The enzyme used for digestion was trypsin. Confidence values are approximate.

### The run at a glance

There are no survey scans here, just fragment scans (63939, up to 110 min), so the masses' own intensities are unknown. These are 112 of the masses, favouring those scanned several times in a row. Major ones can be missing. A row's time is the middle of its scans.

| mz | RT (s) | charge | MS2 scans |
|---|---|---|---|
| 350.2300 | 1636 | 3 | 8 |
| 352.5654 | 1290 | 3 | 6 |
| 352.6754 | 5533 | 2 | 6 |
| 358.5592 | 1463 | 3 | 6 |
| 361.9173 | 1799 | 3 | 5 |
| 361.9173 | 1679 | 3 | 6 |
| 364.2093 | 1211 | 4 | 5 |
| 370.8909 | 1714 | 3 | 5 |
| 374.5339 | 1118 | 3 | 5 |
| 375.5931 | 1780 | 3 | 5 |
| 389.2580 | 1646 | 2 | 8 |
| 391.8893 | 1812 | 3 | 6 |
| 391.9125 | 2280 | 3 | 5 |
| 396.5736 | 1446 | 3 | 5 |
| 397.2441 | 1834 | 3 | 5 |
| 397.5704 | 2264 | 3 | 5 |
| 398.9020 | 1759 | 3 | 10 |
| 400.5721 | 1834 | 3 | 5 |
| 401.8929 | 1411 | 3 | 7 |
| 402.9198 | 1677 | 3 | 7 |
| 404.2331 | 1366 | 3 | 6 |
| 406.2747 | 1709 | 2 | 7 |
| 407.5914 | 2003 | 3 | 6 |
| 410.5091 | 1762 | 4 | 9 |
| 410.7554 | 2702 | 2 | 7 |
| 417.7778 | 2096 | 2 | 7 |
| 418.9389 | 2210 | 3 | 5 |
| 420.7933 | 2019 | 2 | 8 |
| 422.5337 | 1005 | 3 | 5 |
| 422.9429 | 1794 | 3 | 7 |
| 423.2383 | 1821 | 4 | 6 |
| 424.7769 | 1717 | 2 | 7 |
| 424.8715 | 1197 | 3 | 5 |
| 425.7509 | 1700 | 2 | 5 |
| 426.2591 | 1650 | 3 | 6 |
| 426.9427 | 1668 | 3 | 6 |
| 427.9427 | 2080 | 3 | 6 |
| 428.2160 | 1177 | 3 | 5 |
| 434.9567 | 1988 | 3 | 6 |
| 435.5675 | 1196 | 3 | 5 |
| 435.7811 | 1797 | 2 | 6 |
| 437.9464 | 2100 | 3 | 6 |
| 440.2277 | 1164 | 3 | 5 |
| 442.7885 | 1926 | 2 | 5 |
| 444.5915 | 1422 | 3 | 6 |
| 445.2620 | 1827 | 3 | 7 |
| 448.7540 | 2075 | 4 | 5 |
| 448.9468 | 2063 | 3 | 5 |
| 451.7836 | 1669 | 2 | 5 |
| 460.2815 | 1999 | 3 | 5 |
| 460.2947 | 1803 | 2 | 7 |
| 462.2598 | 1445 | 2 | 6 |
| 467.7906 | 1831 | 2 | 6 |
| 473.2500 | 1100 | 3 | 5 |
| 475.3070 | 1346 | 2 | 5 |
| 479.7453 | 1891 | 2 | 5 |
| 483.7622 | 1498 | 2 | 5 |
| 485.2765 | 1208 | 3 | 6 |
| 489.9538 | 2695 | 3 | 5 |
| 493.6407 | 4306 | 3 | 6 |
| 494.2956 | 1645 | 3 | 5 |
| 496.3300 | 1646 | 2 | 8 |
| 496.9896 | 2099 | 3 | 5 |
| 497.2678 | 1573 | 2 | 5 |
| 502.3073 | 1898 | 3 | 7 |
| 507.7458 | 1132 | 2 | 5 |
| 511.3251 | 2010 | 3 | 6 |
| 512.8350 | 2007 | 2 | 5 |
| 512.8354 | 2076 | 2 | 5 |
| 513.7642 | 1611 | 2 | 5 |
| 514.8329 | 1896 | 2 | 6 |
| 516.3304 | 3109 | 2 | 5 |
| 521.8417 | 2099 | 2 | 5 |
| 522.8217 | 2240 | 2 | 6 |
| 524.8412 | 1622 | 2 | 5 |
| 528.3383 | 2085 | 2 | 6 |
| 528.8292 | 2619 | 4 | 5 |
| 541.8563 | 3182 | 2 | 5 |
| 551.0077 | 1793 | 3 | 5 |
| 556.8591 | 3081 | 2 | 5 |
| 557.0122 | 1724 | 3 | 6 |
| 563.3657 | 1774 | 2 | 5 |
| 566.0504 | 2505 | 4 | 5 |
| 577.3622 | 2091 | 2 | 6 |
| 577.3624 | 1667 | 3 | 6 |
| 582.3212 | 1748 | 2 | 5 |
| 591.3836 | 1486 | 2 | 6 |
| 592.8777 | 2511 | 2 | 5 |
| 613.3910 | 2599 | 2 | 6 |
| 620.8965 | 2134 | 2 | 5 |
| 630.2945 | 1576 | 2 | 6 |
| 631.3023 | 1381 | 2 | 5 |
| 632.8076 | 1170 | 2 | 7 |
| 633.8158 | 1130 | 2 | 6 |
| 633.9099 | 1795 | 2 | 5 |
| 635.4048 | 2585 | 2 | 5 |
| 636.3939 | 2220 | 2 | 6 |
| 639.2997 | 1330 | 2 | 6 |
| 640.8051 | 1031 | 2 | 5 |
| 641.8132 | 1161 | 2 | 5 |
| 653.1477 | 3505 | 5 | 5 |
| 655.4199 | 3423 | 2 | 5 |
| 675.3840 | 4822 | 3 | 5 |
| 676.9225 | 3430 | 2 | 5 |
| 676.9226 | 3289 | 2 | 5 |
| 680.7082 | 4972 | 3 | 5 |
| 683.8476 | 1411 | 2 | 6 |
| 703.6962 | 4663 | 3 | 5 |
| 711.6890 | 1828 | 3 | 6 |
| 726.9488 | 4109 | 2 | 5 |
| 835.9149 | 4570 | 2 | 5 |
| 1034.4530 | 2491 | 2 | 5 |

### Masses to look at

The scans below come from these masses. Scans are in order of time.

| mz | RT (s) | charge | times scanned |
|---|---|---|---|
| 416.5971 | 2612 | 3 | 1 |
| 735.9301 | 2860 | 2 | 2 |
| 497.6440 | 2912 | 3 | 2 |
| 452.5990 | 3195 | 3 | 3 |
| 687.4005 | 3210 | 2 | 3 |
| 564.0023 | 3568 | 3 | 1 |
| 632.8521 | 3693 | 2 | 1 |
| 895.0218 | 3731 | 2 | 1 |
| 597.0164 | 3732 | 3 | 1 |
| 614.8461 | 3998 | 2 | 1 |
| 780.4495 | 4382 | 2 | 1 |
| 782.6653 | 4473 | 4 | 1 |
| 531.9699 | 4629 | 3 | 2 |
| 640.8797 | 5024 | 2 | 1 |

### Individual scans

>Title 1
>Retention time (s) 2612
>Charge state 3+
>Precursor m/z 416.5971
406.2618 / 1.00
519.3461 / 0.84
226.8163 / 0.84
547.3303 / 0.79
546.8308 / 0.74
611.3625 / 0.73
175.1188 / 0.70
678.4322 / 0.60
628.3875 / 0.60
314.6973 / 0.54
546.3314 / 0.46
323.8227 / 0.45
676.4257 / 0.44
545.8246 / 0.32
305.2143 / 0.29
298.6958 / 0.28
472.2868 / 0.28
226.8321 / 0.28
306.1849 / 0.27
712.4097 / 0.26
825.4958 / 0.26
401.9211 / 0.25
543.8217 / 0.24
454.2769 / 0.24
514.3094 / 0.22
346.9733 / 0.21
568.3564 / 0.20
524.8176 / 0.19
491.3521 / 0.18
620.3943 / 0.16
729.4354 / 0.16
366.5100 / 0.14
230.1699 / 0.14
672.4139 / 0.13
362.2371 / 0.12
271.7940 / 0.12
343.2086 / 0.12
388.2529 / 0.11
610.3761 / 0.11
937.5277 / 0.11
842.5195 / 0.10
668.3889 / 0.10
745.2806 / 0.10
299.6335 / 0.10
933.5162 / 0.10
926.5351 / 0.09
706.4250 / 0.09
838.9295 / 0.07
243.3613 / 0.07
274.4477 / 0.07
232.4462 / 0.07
Candidates, best first:
- [TMTpro]-TLTPSLRR | 95%
Ion assignments: 175.1188 is y1+, 628.3875 is y5+, 314.6973 is y5++, 729.4354 is y6+, 842.5195 is y7+, 406.2618 is b1+, 519.3461 is b2+, 620.3943 is b3+, 514.3094 is y4-NH3+, 610.3761 is y5-H2O+, 611.3625 is y5-NH3+, 306.1849 is y5-NH3++, 712.4097 is y6-NH3+, 825.4958 is y7-NH3+, 491.3521 is a2+, 454.2769 is PSLR internal, 305.2143 is intact tag

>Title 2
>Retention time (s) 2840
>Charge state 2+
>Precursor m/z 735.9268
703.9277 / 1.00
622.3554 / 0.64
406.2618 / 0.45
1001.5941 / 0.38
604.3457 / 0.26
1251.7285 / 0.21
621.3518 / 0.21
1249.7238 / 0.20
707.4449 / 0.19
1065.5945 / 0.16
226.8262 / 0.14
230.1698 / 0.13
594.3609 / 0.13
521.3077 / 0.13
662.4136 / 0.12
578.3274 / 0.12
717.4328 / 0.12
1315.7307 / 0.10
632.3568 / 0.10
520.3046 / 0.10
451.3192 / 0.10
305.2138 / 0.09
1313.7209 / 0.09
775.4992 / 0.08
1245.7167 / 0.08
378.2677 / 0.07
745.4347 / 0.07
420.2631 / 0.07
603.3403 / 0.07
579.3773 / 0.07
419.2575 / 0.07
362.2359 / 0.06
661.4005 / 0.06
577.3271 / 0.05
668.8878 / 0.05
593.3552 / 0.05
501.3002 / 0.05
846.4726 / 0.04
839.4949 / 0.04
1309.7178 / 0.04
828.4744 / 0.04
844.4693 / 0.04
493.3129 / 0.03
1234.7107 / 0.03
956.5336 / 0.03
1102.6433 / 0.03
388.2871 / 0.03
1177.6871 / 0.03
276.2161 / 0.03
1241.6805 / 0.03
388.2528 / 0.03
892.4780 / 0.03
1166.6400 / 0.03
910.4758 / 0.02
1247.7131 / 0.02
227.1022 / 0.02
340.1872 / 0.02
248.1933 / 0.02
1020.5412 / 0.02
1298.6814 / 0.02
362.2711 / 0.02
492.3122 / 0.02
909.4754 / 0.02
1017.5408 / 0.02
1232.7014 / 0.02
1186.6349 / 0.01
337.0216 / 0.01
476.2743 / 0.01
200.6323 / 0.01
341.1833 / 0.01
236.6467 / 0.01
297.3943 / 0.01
Candidates, best first:
- [TMTpro]-TPELM[Oxidation]QK[TMTpro] | 98%
Ion assignments: 451.3192 is y1+, 579.3773 is y2+, 839.4949 is y4+, 1065.5945 is y6+, 406.2618 is b1+, 632.3568 is b3+, 745.4347 is b4+, 892.4780 is b5+, 1020.5412 is b6+, 662.4136 is y3-CH4SO+, 775.4992 is y4-CH4SO+, 1001.5941 is y6-CH4SO+, 828.4744 is b5-CH4SO+, 956.5336 is b6-CH4SO+, 378.2677 is a1+, 703.9277 is p-CH4SO++, 305.2138 is intact tag

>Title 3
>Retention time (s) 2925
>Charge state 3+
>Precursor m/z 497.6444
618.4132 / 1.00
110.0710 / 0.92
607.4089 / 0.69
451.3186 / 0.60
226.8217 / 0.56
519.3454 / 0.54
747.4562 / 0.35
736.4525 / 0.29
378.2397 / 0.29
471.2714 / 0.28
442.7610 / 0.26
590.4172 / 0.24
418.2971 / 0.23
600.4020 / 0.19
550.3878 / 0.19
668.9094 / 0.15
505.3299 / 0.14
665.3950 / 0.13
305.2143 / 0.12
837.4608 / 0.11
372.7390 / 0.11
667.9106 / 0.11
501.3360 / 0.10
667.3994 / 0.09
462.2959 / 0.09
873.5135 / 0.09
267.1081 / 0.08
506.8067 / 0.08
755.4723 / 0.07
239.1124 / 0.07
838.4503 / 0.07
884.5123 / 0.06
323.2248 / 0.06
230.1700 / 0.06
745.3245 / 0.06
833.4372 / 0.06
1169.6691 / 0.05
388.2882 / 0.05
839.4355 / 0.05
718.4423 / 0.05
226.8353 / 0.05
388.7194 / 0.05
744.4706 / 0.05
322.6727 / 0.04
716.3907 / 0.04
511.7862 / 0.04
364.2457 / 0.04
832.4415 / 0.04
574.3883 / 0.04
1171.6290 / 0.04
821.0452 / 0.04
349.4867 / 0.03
Candidates, best first:
- [TMTpro]-LTVHEGVK[TMTpro] | 99%
Ion assignments: 451.3186 is y1+, 550.3878 is y2+, 607.4089 is y3+, 736.4525 is y4+, 873.5135 is y5+, 418.2971 is b1+, 519.3454 is b2+, 618.4132 is b3+, 755.4723 is b4+, 378.2397 is b4++, 884.5123 is b5+, 442.7610 is b5++, 471.2714 is b6++, 718.4423 is y4-H2O+, 501.3360 is b2-H2O+, 600.4020 is b3-H2O+, 590.4172 is a3+, 239.1124 is HE-CO internal, 267.1081 is HE internal, 110.0710 is imm. H, 305.2143 is intact tag

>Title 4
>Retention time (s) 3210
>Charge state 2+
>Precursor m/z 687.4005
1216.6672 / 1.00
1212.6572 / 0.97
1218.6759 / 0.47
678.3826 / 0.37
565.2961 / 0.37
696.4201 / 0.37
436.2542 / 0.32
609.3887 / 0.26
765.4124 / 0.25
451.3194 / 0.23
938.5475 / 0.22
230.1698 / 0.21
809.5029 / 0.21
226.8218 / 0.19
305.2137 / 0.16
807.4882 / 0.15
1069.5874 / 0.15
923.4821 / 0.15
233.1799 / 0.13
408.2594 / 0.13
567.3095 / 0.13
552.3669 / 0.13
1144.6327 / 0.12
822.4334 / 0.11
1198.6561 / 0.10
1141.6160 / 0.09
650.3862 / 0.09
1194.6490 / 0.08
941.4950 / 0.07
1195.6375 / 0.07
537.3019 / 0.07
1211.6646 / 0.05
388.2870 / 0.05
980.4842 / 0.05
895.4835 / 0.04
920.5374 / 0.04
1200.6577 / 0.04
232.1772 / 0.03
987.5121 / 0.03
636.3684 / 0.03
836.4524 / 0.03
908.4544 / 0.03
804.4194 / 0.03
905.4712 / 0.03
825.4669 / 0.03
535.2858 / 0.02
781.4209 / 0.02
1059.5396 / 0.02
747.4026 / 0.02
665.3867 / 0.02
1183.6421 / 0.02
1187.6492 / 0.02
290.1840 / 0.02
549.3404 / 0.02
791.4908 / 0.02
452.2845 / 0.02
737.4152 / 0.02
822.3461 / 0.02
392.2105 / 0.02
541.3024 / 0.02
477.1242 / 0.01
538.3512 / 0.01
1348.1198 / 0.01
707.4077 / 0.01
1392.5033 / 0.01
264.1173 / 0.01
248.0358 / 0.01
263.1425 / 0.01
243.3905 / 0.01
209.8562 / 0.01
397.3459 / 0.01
Candidates, best first:
- [TMTpro]-MELSGTK[TMTpro] | 99%
Ion assignments: 451.3194 is y1+, 552.3669 is y2+, 609.3887 is y3+, 696.4201 is y4+, 809.5029 is y5+, 938.5475 is y6+, 436.2542 is b1+, 565.2961 is b2+, 678.3826 is b3+, 765.4124 is b4+, 822.4334 is b5+, 923.4821 is b6+, 791.4908 is y5-H2O+, 920.5374 is y6-H2O+, 747.4026 is b4-H2O+, 804.4194 is b5-H2O+, 905.4712 is b6-H2O+, 408.2594 is a1+, 537.3019 is a2+, 650.3862 is a3+, 737.4152 is a4+, 895.4835 is a6+, 305.2137 is intact tag

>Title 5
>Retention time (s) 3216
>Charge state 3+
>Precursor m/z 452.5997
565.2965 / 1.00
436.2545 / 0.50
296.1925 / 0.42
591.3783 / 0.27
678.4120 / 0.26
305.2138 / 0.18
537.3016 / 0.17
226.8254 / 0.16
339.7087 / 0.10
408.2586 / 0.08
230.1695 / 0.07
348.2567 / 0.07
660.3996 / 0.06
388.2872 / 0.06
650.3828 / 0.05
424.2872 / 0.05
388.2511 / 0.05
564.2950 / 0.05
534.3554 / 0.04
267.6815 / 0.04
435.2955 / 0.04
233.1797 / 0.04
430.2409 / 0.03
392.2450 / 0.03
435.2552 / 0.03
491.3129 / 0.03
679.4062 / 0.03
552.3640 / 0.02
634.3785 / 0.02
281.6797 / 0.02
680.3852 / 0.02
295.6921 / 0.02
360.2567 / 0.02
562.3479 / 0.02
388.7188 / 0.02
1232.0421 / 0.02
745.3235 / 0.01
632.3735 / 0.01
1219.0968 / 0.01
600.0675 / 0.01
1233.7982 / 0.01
Relative to scan 4, the neutral mass is about 18.01 Da lighter. Shared peaks include that scan's b1+ and b2+. Shifted by that mass: that scan's y2+ to 534.3554, y3+ to 591.3783, y4+ to 678.4120.
Candidates, best first:
- [TMTpro]-MELSGT[Dehydrated]K[TMTpro] | 85%
Ion assignments: 534.3554 is y2+, 267.6815 is y2++, 591.3783 is y3+, 296.1925 is y3++, 678.4120 is y4+, 339.7087 is y4++, 436.2545 is b1+, 565.2965 is b2+, 660.3996 is y4-H2O+, 408.2586 is a1+, 537.3016 is a2+, 650.3828 is a3+, 305.2138 is intact tag

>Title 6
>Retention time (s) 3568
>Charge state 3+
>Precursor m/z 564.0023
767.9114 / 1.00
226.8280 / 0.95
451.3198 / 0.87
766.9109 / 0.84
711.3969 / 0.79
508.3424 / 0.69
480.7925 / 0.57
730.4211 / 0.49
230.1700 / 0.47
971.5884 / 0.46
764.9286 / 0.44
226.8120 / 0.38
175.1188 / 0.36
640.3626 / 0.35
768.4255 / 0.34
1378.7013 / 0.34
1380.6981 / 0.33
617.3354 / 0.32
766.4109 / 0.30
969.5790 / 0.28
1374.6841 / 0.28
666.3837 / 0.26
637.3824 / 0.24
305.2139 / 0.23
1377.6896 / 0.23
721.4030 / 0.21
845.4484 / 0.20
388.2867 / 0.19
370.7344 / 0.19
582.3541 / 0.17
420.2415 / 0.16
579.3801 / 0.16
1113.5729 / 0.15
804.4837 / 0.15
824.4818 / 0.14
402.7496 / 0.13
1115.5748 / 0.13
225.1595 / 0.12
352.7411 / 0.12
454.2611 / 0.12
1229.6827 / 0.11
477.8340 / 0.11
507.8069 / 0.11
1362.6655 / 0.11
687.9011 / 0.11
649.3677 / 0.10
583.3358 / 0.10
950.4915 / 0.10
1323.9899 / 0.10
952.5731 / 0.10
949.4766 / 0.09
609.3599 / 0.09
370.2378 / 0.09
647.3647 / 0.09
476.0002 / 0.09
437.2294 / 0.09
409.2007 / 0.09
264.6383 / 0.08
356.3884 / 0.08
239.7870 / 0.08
Candidates, best first:
- [TMTpro]-RISAIDIGSNAIR | 60%
- [TMTpro]-RLSAIDIGSNAIR | 30%
Ion assignments under the best match: 175.1188 is y1+, 617.3354 is y6+, 730.4211 is y7+, 845.4484 is y8+, 1229.6827 is y12+, 480.7925 is b6++, 609.3599 is b9++, 666.3837 is b10++, 305.2139 is intact tag

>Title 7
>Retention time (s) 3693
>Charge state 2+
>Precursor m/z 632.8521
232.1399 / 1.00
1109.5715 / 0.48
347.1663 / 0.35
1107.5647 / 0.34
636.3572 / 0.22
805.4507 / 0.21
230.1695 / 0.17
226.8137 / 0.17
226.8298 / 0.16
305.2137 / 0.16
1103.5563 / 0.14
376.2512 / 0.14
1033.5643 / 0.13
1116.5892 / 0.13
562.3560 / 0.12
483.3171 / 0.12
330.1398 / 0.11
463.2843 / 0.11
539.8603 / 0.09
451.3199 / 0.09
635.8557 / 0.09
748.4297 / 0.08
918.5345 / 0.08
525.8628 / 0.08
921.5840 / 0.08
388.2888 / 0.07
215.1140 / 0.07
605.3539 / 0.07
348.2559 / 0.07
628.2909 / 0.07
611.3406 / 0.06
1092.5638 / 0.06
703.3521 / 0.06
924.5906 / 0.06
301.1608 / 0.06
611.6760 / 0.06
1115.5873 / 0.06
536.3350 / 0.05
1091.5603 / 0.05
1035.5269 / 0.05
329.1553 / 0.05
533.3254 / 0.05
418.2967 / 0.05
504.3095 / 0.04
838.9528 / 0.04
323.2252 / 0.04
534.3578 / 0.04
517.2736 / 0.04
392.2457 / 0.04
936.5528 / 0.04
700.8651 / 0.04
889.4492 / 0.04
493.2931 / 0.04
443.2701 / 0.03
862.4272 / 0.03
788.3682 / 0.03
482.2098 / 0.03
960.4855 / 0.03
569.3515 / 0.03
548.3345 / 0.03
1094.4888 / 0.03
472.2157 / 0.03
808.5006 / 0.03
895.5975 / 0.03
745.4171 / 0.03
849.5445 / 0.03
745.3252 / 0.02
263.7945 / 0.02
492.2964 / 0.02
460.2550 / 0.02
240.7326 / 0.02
Candidates, best first:
- [TMTpro]-ASVWGIN[Deamidated]GR | 99%
Ion assignments: 232.1399 is y2+, 347.1663 is y3+, 460.2550 is y4+, 517.2736 is y5+, 703.3521 is y6+, 889.4492 is y8+, 376.2512 is b1+, 463.2843 is b2+, 562.3560 is b3+, 748.4297 is b4+, 805.4507 is b5+, 918.5345 is b6+, 1033.5643 is b7+, 215.1140 is y2-NH3+, 329.1553 is y3-H2O+, 330.1398 is y3-NH3+, 348.2559 is a1+, 534.3578 is a3+, 472.2157 is WGIN[Deamidated] internal, 305.2137 is intact tag

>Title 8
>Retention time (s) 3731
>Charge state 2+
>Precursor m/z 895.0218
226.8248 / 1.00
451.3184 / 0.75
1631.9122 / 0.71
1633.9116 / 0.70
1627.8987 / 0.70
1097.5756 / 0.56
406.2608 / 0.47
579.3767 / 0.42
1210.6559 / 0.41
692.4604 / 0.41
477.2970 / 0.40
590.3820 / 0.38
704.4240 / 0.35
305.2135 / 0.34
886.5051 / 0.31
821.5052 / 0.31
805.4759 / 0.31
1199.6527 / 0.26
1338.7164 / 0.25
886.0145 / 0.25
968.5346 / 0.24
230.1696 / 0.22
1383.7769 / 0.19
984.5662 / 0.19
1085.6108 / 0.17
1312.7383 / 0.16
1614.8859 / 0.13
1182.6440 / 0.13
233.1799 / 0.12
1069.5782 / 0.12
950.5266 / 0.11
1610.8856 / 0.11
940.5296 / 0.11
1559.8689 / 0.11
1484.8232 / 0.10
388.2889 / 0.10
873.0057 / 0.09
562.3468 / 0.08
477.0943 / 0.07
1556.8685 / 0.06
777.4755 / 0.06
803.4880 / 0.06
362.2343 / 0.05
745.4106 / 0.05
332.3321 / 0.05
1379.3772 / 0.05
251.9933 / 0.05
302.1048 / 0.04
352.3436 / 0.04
Candidates, best first:
- [TMTpro]-TALNTYELQK[TMTpro] | 99%
Ion assignments: 451.3184 is y1+, 579.3767 is y2+, 692.4604 is y3+, 821.5052 is y4+, 984.5662 is y5+, 1085.6108 is y6+, 1199.6527 is y7+, 1312.7383 is y8+, 1383.7769 is y9+, 406.2608 is b1+, 477.2970 is b2+, 590.3820 is b3+, 704.4240 is b4+, 805.4759 is b5+, 968.5346 is b6+, 1097.5756 is b7+, 1210.6559 is b8+, 1338.7164 is b9+, 562.3468 is y2-NH3+, 803.4880 is y4-H2O+, 950.5266 is b6-H2O+, 777.4755 is a5+, 1069.5782 is a7+, 886.0145 is p-H2O++, 886.5051 is p-NH3++, 305.2135 is intact tag

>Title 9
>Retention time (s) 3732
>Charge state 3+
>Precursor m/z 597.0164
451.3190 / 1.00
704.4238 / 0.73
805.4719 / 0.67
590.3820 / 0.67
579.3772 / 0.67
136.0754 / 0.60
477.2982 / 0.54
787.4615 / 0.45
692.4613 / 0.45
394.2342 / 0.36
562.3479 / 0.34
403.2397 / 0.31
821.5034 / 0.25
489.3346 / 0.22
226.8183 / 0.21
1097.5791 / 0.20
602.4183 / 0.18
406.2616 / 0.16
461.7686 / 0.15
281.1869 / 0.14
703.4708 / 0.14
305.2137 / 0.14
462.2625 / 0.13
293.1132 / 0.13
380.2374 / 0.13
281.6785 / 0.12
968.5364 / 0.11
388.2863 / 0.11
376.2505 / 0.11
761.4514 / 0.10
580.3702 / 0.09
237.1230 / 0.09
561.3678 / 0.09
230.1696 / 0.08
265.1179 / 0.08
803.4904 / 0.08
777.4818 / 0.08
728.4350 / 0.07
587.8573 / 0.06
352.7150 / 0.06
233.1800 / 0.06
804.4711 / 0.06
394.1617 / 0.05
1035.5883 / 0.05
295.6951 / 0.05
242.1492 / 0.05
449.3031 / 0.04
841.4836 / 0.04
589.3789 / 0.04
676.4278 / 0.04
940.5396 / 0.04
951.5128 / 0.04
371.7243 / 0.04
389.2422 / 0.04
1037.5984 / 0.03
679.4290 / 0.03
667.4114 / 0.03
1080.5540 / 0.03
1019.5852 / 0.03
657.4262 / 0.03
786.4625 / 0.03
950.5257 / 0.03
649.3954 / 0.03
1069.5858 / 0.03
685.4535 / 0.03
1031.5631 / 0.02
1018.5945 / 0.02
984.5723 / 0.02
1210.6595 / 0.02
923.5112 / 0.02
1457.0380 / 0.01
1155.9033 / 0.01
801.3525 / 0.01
Same neutral mass as scan 8, in a different charge state and at about the same time. Shared peaks include that scan's b6+, b7+, b8+, y1+, y2+, y3+, y4+ and y5+.
Candidates, best first:
- [TMTpro]-TALNTYELQK[TMTpro] | 99%
Ion assignments: 451.3190 is y1+, 579.3772 is y2+, 692.4613 is y3+, 821.5034 is y4+, 984.5723 is y5+, 406.2616 is b1+, 477.2982 is b2+, 590.3820 is b3+, 704.4238 is b4+, 805.4719 is b5+, 968.5364 is b6+, 1097.5791 is b7+, 1210.6595 is b8+, 561.3678 is y2-H2O+, 562.3479 is y2-NH3+, 281.6785 is y2-NH3++, 803.4904 is y4-H2O+, 804.4711 is y4-NH3+, 787.4615 is b5-H2O+, 950.5257 is b6-H2O+, 951.5128 is b6-NH3+, 1080.5540 is b7-NH3+, 449.3031 is a2+, 676.4278 is a4+, 777.4818 is a5+, 940.5396 is a6+, 1069.5858 is a7+, 237.1230 is TY-CO internal, 242.1492 is LQ internal, 265.1179 is TY internal, 293.1132 is YE internal, 394.1617 is TYE internal, 136.0754 is imm. Y, 305.2137 is intact tag

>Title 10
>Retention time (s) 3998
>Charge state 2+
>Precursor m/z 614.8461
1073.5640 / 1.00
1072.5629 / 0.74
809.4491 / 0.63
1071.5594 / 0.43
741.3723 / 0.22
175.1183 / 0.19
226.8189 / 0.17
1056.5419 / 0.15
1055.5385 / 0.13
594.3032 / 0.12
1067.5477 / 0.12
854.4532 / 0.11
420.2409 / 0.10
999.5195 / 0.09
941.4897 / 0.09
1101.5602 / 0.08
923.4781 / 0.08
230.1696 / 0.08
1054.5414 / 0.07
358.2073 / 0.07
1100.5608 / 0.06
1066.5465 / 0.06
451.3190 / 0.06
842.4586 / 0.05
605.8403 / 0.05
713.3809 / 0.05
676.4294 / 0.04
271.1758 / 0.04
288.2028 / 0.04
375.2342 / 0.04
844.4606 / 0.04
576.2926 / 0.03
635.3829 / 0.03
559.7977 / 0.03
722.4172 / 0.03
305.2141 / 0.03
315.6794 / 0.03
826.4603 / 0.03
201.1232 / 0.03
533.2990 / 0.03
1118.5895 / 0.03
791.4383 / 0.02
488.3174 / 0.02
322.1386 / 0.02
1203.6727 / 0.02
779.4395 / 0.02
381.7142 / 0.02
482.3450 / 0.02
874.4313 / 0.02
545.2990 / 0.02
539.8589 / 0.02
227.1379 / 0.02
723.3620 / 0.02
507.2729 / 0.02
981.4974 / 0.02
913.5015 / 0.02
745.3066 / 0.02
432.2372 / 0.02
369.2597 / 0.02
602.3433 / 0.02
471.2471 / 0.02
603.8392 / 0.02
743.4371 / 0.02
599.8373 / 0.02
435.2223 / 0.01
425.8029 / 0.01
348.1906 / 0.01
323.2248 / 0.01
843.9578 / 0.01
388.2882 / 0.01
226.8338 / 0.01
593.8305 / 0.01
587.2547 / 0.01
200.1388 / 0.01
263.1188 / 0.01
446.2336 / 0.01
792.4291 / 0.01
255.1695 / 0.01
Candidates, best first:
- [TMTpro]-DSSFLSLR | 99%
Ion assignments: 175.1183 is y1+, 288.2028 is y2+, 375.2342 is y3+, 488.3174 is y4+, 635.3829 is y5+, 722.4172 is y6+, 809.4491 is y7+, 420.2409 is b1+, 507.2729 is b2+, 594.3032 is b3+, 741.3723 is b4+, 854.4532 is b5+, 941.4897 is b6+, 271.1758 is y2-NH3+, 358.2073 is y3-NH3+, 791.4383 is y7-H2O+, 792.4291 is y7-NH3+, 576.2926 is b3-H2O+, 723.3620 is b4-H2O+, 923.4781 is b6-H2O+, 713.3809 is a4+, 826.4603 is a5+, 605.8403 is p-H2O++, 322.1386 is SSF internal, 348.1906 is SFL internal, 435.2223 is SSFL internal, 305.2141 is intact tag

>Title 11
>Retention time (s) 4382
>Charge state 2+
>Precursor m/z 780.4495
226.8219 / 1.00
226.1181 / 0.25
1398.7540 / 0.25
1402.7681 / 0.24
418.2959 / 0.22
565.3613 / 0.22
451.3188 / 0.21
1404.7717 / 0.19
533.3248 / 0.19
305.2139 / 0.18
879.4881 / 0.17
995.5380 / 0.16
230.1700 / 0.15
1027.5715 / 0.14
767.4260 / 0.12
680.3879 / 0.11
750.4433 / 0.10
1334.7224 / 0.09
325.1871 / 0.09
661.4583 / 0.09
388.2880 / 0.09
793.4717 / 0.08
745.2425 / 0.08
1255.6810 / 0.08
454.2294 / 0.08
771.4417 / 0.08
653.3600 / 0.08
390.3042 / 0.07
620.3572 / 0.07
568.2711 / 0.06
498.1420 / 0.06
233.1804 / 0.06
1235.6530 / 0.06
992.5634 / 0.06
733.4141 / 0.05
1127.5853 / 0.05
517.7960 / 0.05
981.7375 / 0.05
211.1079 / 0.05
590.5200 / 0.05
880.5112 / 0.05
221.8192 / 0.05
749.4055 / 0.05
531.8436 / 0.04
Candidates, best first:
- [TMTpro]-IDSFIDNK[TMTpro] | 99%
Ion assignments: 451.3188 is y1+, 565.3613 is y2+, 680.3879 is y3+, 793.4717 is y4+, 1027.5715 is y6+, 418.2959 is b1+, 533.3248 is b2+, 620.3572 is b3+, 767.4260 is b4+, 880.5112 is b5+, 995.5380 is b6+, 749.4055 is b4-H2O+, 390.3042 is a1+, 771.4417 is p-H2O++, 305.2139 is intact tag

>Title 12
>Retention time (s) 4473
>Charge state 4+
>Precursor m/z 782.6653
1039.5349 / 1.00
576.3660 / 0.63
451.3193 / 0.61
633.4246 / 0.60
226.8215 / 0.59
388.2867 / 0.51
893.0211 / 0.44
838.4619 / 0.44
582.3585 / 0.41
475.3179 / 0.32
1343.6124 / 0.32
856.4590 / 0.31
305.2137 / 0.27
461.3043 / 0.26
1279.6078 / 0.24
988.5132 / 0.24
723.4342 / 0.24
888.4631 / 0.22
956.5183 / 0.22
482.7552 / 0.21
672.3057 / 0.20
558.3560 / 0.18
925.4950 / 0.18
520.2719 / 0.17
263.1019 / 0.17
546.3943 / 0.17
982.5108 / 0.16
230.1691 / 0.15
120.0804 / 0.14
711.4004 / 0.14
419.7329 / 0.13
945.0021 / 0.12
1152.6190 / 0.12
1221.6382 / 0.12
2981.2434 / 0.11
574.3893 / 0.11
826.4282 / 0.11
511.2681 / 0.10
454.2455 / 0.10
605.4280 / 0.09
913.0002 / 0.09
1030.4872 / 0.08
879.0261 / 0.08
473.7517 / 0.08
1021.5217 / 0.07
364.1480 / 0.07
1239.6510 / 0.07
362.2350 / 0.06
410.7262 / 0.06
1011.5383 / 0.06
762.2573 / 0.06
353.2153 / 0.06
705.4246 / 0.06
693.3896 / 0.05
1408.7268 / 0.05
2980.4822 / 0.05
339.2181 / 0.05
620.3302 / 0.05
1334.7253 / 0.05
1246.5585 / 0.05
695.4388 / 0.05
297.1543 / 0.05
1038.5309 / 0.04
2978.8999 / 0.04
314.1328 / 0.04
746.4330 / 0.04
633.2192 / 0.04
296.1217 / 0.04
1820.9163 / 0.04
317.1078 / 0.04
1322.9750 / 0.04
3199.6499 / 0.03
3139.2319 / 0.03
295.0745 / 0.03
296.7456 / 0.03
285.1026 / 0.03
Candidates, best first:
- [TMTpro]-GLTFDSGGISIK[TMTpro]PSEGM[Oxidation]DEMK[TMTpro] | 99%
Ion assignments: 451.3193 is y1+, 582.3585 is y2+, 711.4004 is y3+, 826.4282 is y4+, 1030.4872 is y6+, 1246.5585 is y8+, 1343.6124 is y9+, 672.3057 is y9++, 888.4631 is y10++, 945.0021 is y11++, 988.5132 is y12++, 362.2350 is b1+, 475.3179 is b2+, 576.3660 is b3+, 723.4342 is b4+, 838.4619 is b5+, 925.4950 is b6+, 982.5108 is b7+, 1039.5349 is b8+, 1152.6190 is b9+, 1239.6510 is b10+, 893.0211 is b12++, 693.3896 is y3-H2O+, 1279.6078 is y9-CH4SO+, 856.4590 is y10-CH4SO++, 913.0002 is y11-CH4SO++, 956.5183 is y12-CH4SO++, 558.3560 is b3-H2O+, 705.4246 is b4-H2O+, 1021.5217 is b8-H2O+, 1221.6382 is b10-H2O+, 1334.7253 is b11-H2O+, 695.4388 is a4+, 1011.5383 is a8+, 263.1019 is FD internal, 296.1217 is PSE-H2O internal, 314.1328 is PSE internal, 317.1078 is DSGG internal, 364.1480 is TFD internal, 546.3943 is IK[TMTpro] internal, 633.2192 is PSEGM[Oxidation]D internal, 633.4246 is SIK[TMTpro] internal, 746.4330 is K[TMTpro]PSE internal, 120.0804 is imm. F, 305.2137 is intact tag

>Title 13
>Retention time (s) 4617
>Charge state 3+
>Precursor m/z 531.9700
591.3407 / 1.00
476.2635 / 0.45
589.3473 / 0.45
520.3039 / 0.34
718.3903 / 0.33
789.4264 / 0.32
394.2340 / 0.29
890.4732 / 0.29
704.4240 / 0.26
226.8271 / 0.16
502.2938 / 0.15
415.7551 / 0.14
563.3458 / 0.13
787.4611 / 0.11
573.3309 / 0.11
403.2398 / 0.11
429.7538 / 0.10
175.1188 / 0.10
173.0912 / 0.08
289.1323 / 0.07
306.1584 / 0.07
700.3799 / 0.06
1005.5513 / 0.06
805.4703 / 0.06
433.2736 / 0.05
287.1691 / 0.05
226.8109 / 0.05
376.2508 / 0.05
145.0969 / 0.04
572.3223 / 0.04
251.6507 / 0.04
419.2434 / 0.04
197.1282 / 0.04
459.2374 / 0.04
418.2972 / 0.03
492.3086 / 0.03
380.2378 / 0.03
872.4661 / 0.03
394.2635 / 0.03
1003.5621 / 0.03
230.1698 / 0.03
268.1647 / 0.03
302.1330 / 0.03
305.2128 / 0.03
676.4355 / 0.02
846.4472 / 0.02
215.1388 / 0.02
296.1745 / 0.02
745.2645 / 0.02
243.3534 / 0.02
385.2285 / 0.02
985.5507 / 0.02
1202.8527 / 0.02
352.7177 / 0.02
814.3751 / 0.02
Candidates, best first:
- [TMTpro]-AGSALTAEIGLMR | 99%
Ion assignments: 175.1188 is y1+, 306.1584 is y2+, 419.2434 is y3+, 476.2635 is y4+, 589.3473 is y5+, 718.3903 is y6+, 789.4264 is y7+, 890.4732 is y8+, 1003.5621 is y9+, 376.2508 is b1+, 433.2736 is b2+, 520.3039 is b3+, 591.3407 is b4+, 704.4240 is b5+, 805.4703 is b6+, 1005.5513 is b8+, 289.1323 is y2-NH3+, 459.2374 is y4-NH3+, 572.3223 is y5-NH3+, 700.3799 is y6-H2O+, 872.4661 is y8-H2O+, 985.5507 is y9-H2O+, 573.3309 is b4-H2O+, 787.4611 is b6-H2O+, 492.3086 is a3+, 563.3458 is a4+, 145.0969 is TA-CO internal, 173.0912 is TA internal, 197.1282 is LT-H2O internal, 215.1388 is LT internal, 302.1330 is TAE internal, 305.2128 is intact tag

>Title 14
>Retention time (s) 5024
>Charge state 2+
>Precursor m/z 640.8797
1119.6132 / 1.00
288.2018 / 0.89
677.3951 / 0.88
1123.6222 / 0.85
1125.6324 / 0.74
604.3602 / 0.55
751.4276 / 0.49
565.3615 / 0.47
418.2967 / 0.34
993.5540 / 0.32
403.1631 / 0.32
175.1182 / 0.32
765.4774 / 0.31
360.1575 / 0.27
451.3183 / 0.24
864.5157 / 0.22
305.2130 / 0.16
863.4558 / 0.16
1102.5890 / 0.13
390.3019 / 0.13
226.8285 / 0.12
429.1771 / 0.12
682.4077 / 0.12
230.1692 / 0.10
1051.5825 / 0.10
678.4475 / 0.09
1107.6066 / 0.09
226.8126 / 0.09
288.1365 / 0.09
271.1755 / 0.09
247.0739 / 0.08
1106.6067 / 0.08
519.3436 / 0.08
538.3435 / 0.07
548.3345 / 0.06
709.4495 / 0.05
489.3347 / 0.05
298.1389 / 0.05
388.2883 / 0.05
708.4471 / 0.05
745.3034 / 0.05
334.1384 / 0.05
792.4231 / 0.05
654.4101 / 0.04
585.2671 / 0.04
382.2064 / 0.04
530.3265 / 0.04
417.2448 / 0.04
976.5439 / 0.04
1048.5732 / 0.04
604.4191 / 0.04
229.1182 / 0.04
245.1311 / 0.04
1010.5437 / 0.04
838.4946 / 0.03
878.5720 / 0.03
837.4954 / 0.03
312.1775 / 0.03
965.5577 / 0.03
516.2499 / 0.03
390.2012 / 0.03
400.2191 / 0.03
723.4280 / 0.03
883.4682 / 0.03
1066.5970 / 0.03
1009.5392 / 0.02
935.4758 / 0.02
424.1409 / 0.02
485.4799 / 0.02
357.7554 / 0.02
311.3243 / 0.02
Candidates, best first:
- [TMTpro]-IADFIEIR | 99%
Ion assignments: 175.1182 is y1+, 288.2018 is y2+, 417.2448 is y3+, 530.3265 is y4+, 677.3951 is y5+, 792.4231 is y6+, 863.4558 is y7+, 418.2967 is b1+, 489.3347 is b2+, 604.3602 is b3+, 751.4276 is b4+, 864.5157 is b5+, 993.5540 is b6+, 271.1755 is y2-NH3+, 400.2191 is y3-NH3+, 390.3019 is a1+, 723.4280 is a4+, 965.5577 is a6+, 334.1384 is ADF internal, 390.2012 is FIE internal, 305.2130 is intact tag

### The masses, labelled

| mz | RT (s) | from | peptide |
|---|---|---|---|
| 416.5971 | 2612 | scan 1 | [TMTpro]-TLTPSLRR |
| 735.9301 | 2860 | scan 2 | [TMTpro]-TPELM[Oxidation]QK[TMTpro] |
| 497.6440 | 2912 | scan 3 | [TMTpro]-LTVHEGVK[TMTpro] |
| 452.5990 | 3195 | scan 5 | [TMTpro]-MELSGT[Dehydrated]K[TMTpro] |
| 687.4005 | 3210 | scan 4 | [TMTpro]-MELSGTK[TMTpro] |
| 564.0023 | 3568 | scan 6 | [TMTpro]-RISAIDIGSNAIR (I or L uncertain) |
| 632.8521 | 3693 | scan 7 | [TMTpro]-ASVWGIN[Deamidated]GR |
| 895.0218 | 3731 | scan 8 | [TMTpro]-TALNTYELQK[TMTpro] |
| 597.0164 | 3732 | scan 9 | [TMTpro]-TALNTYELQK[TMTpro] |
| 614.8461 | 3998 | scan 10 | [TMTpro]-DSSFLSLR |
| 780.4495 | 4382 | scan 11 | [TMTpro]-IDSFIDNK[TMTpro] |
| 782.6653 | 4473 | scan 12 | [TMTpro]-GLTFDSGGISIK[TMTpro]PSEGM[Oxidation]DEMK[TMTpro] |
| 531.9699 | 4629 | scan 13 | [TMTpro]-AGSALTAEIGLMR |
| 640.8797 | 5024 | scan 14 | [TMTpro]-IADFIEIR |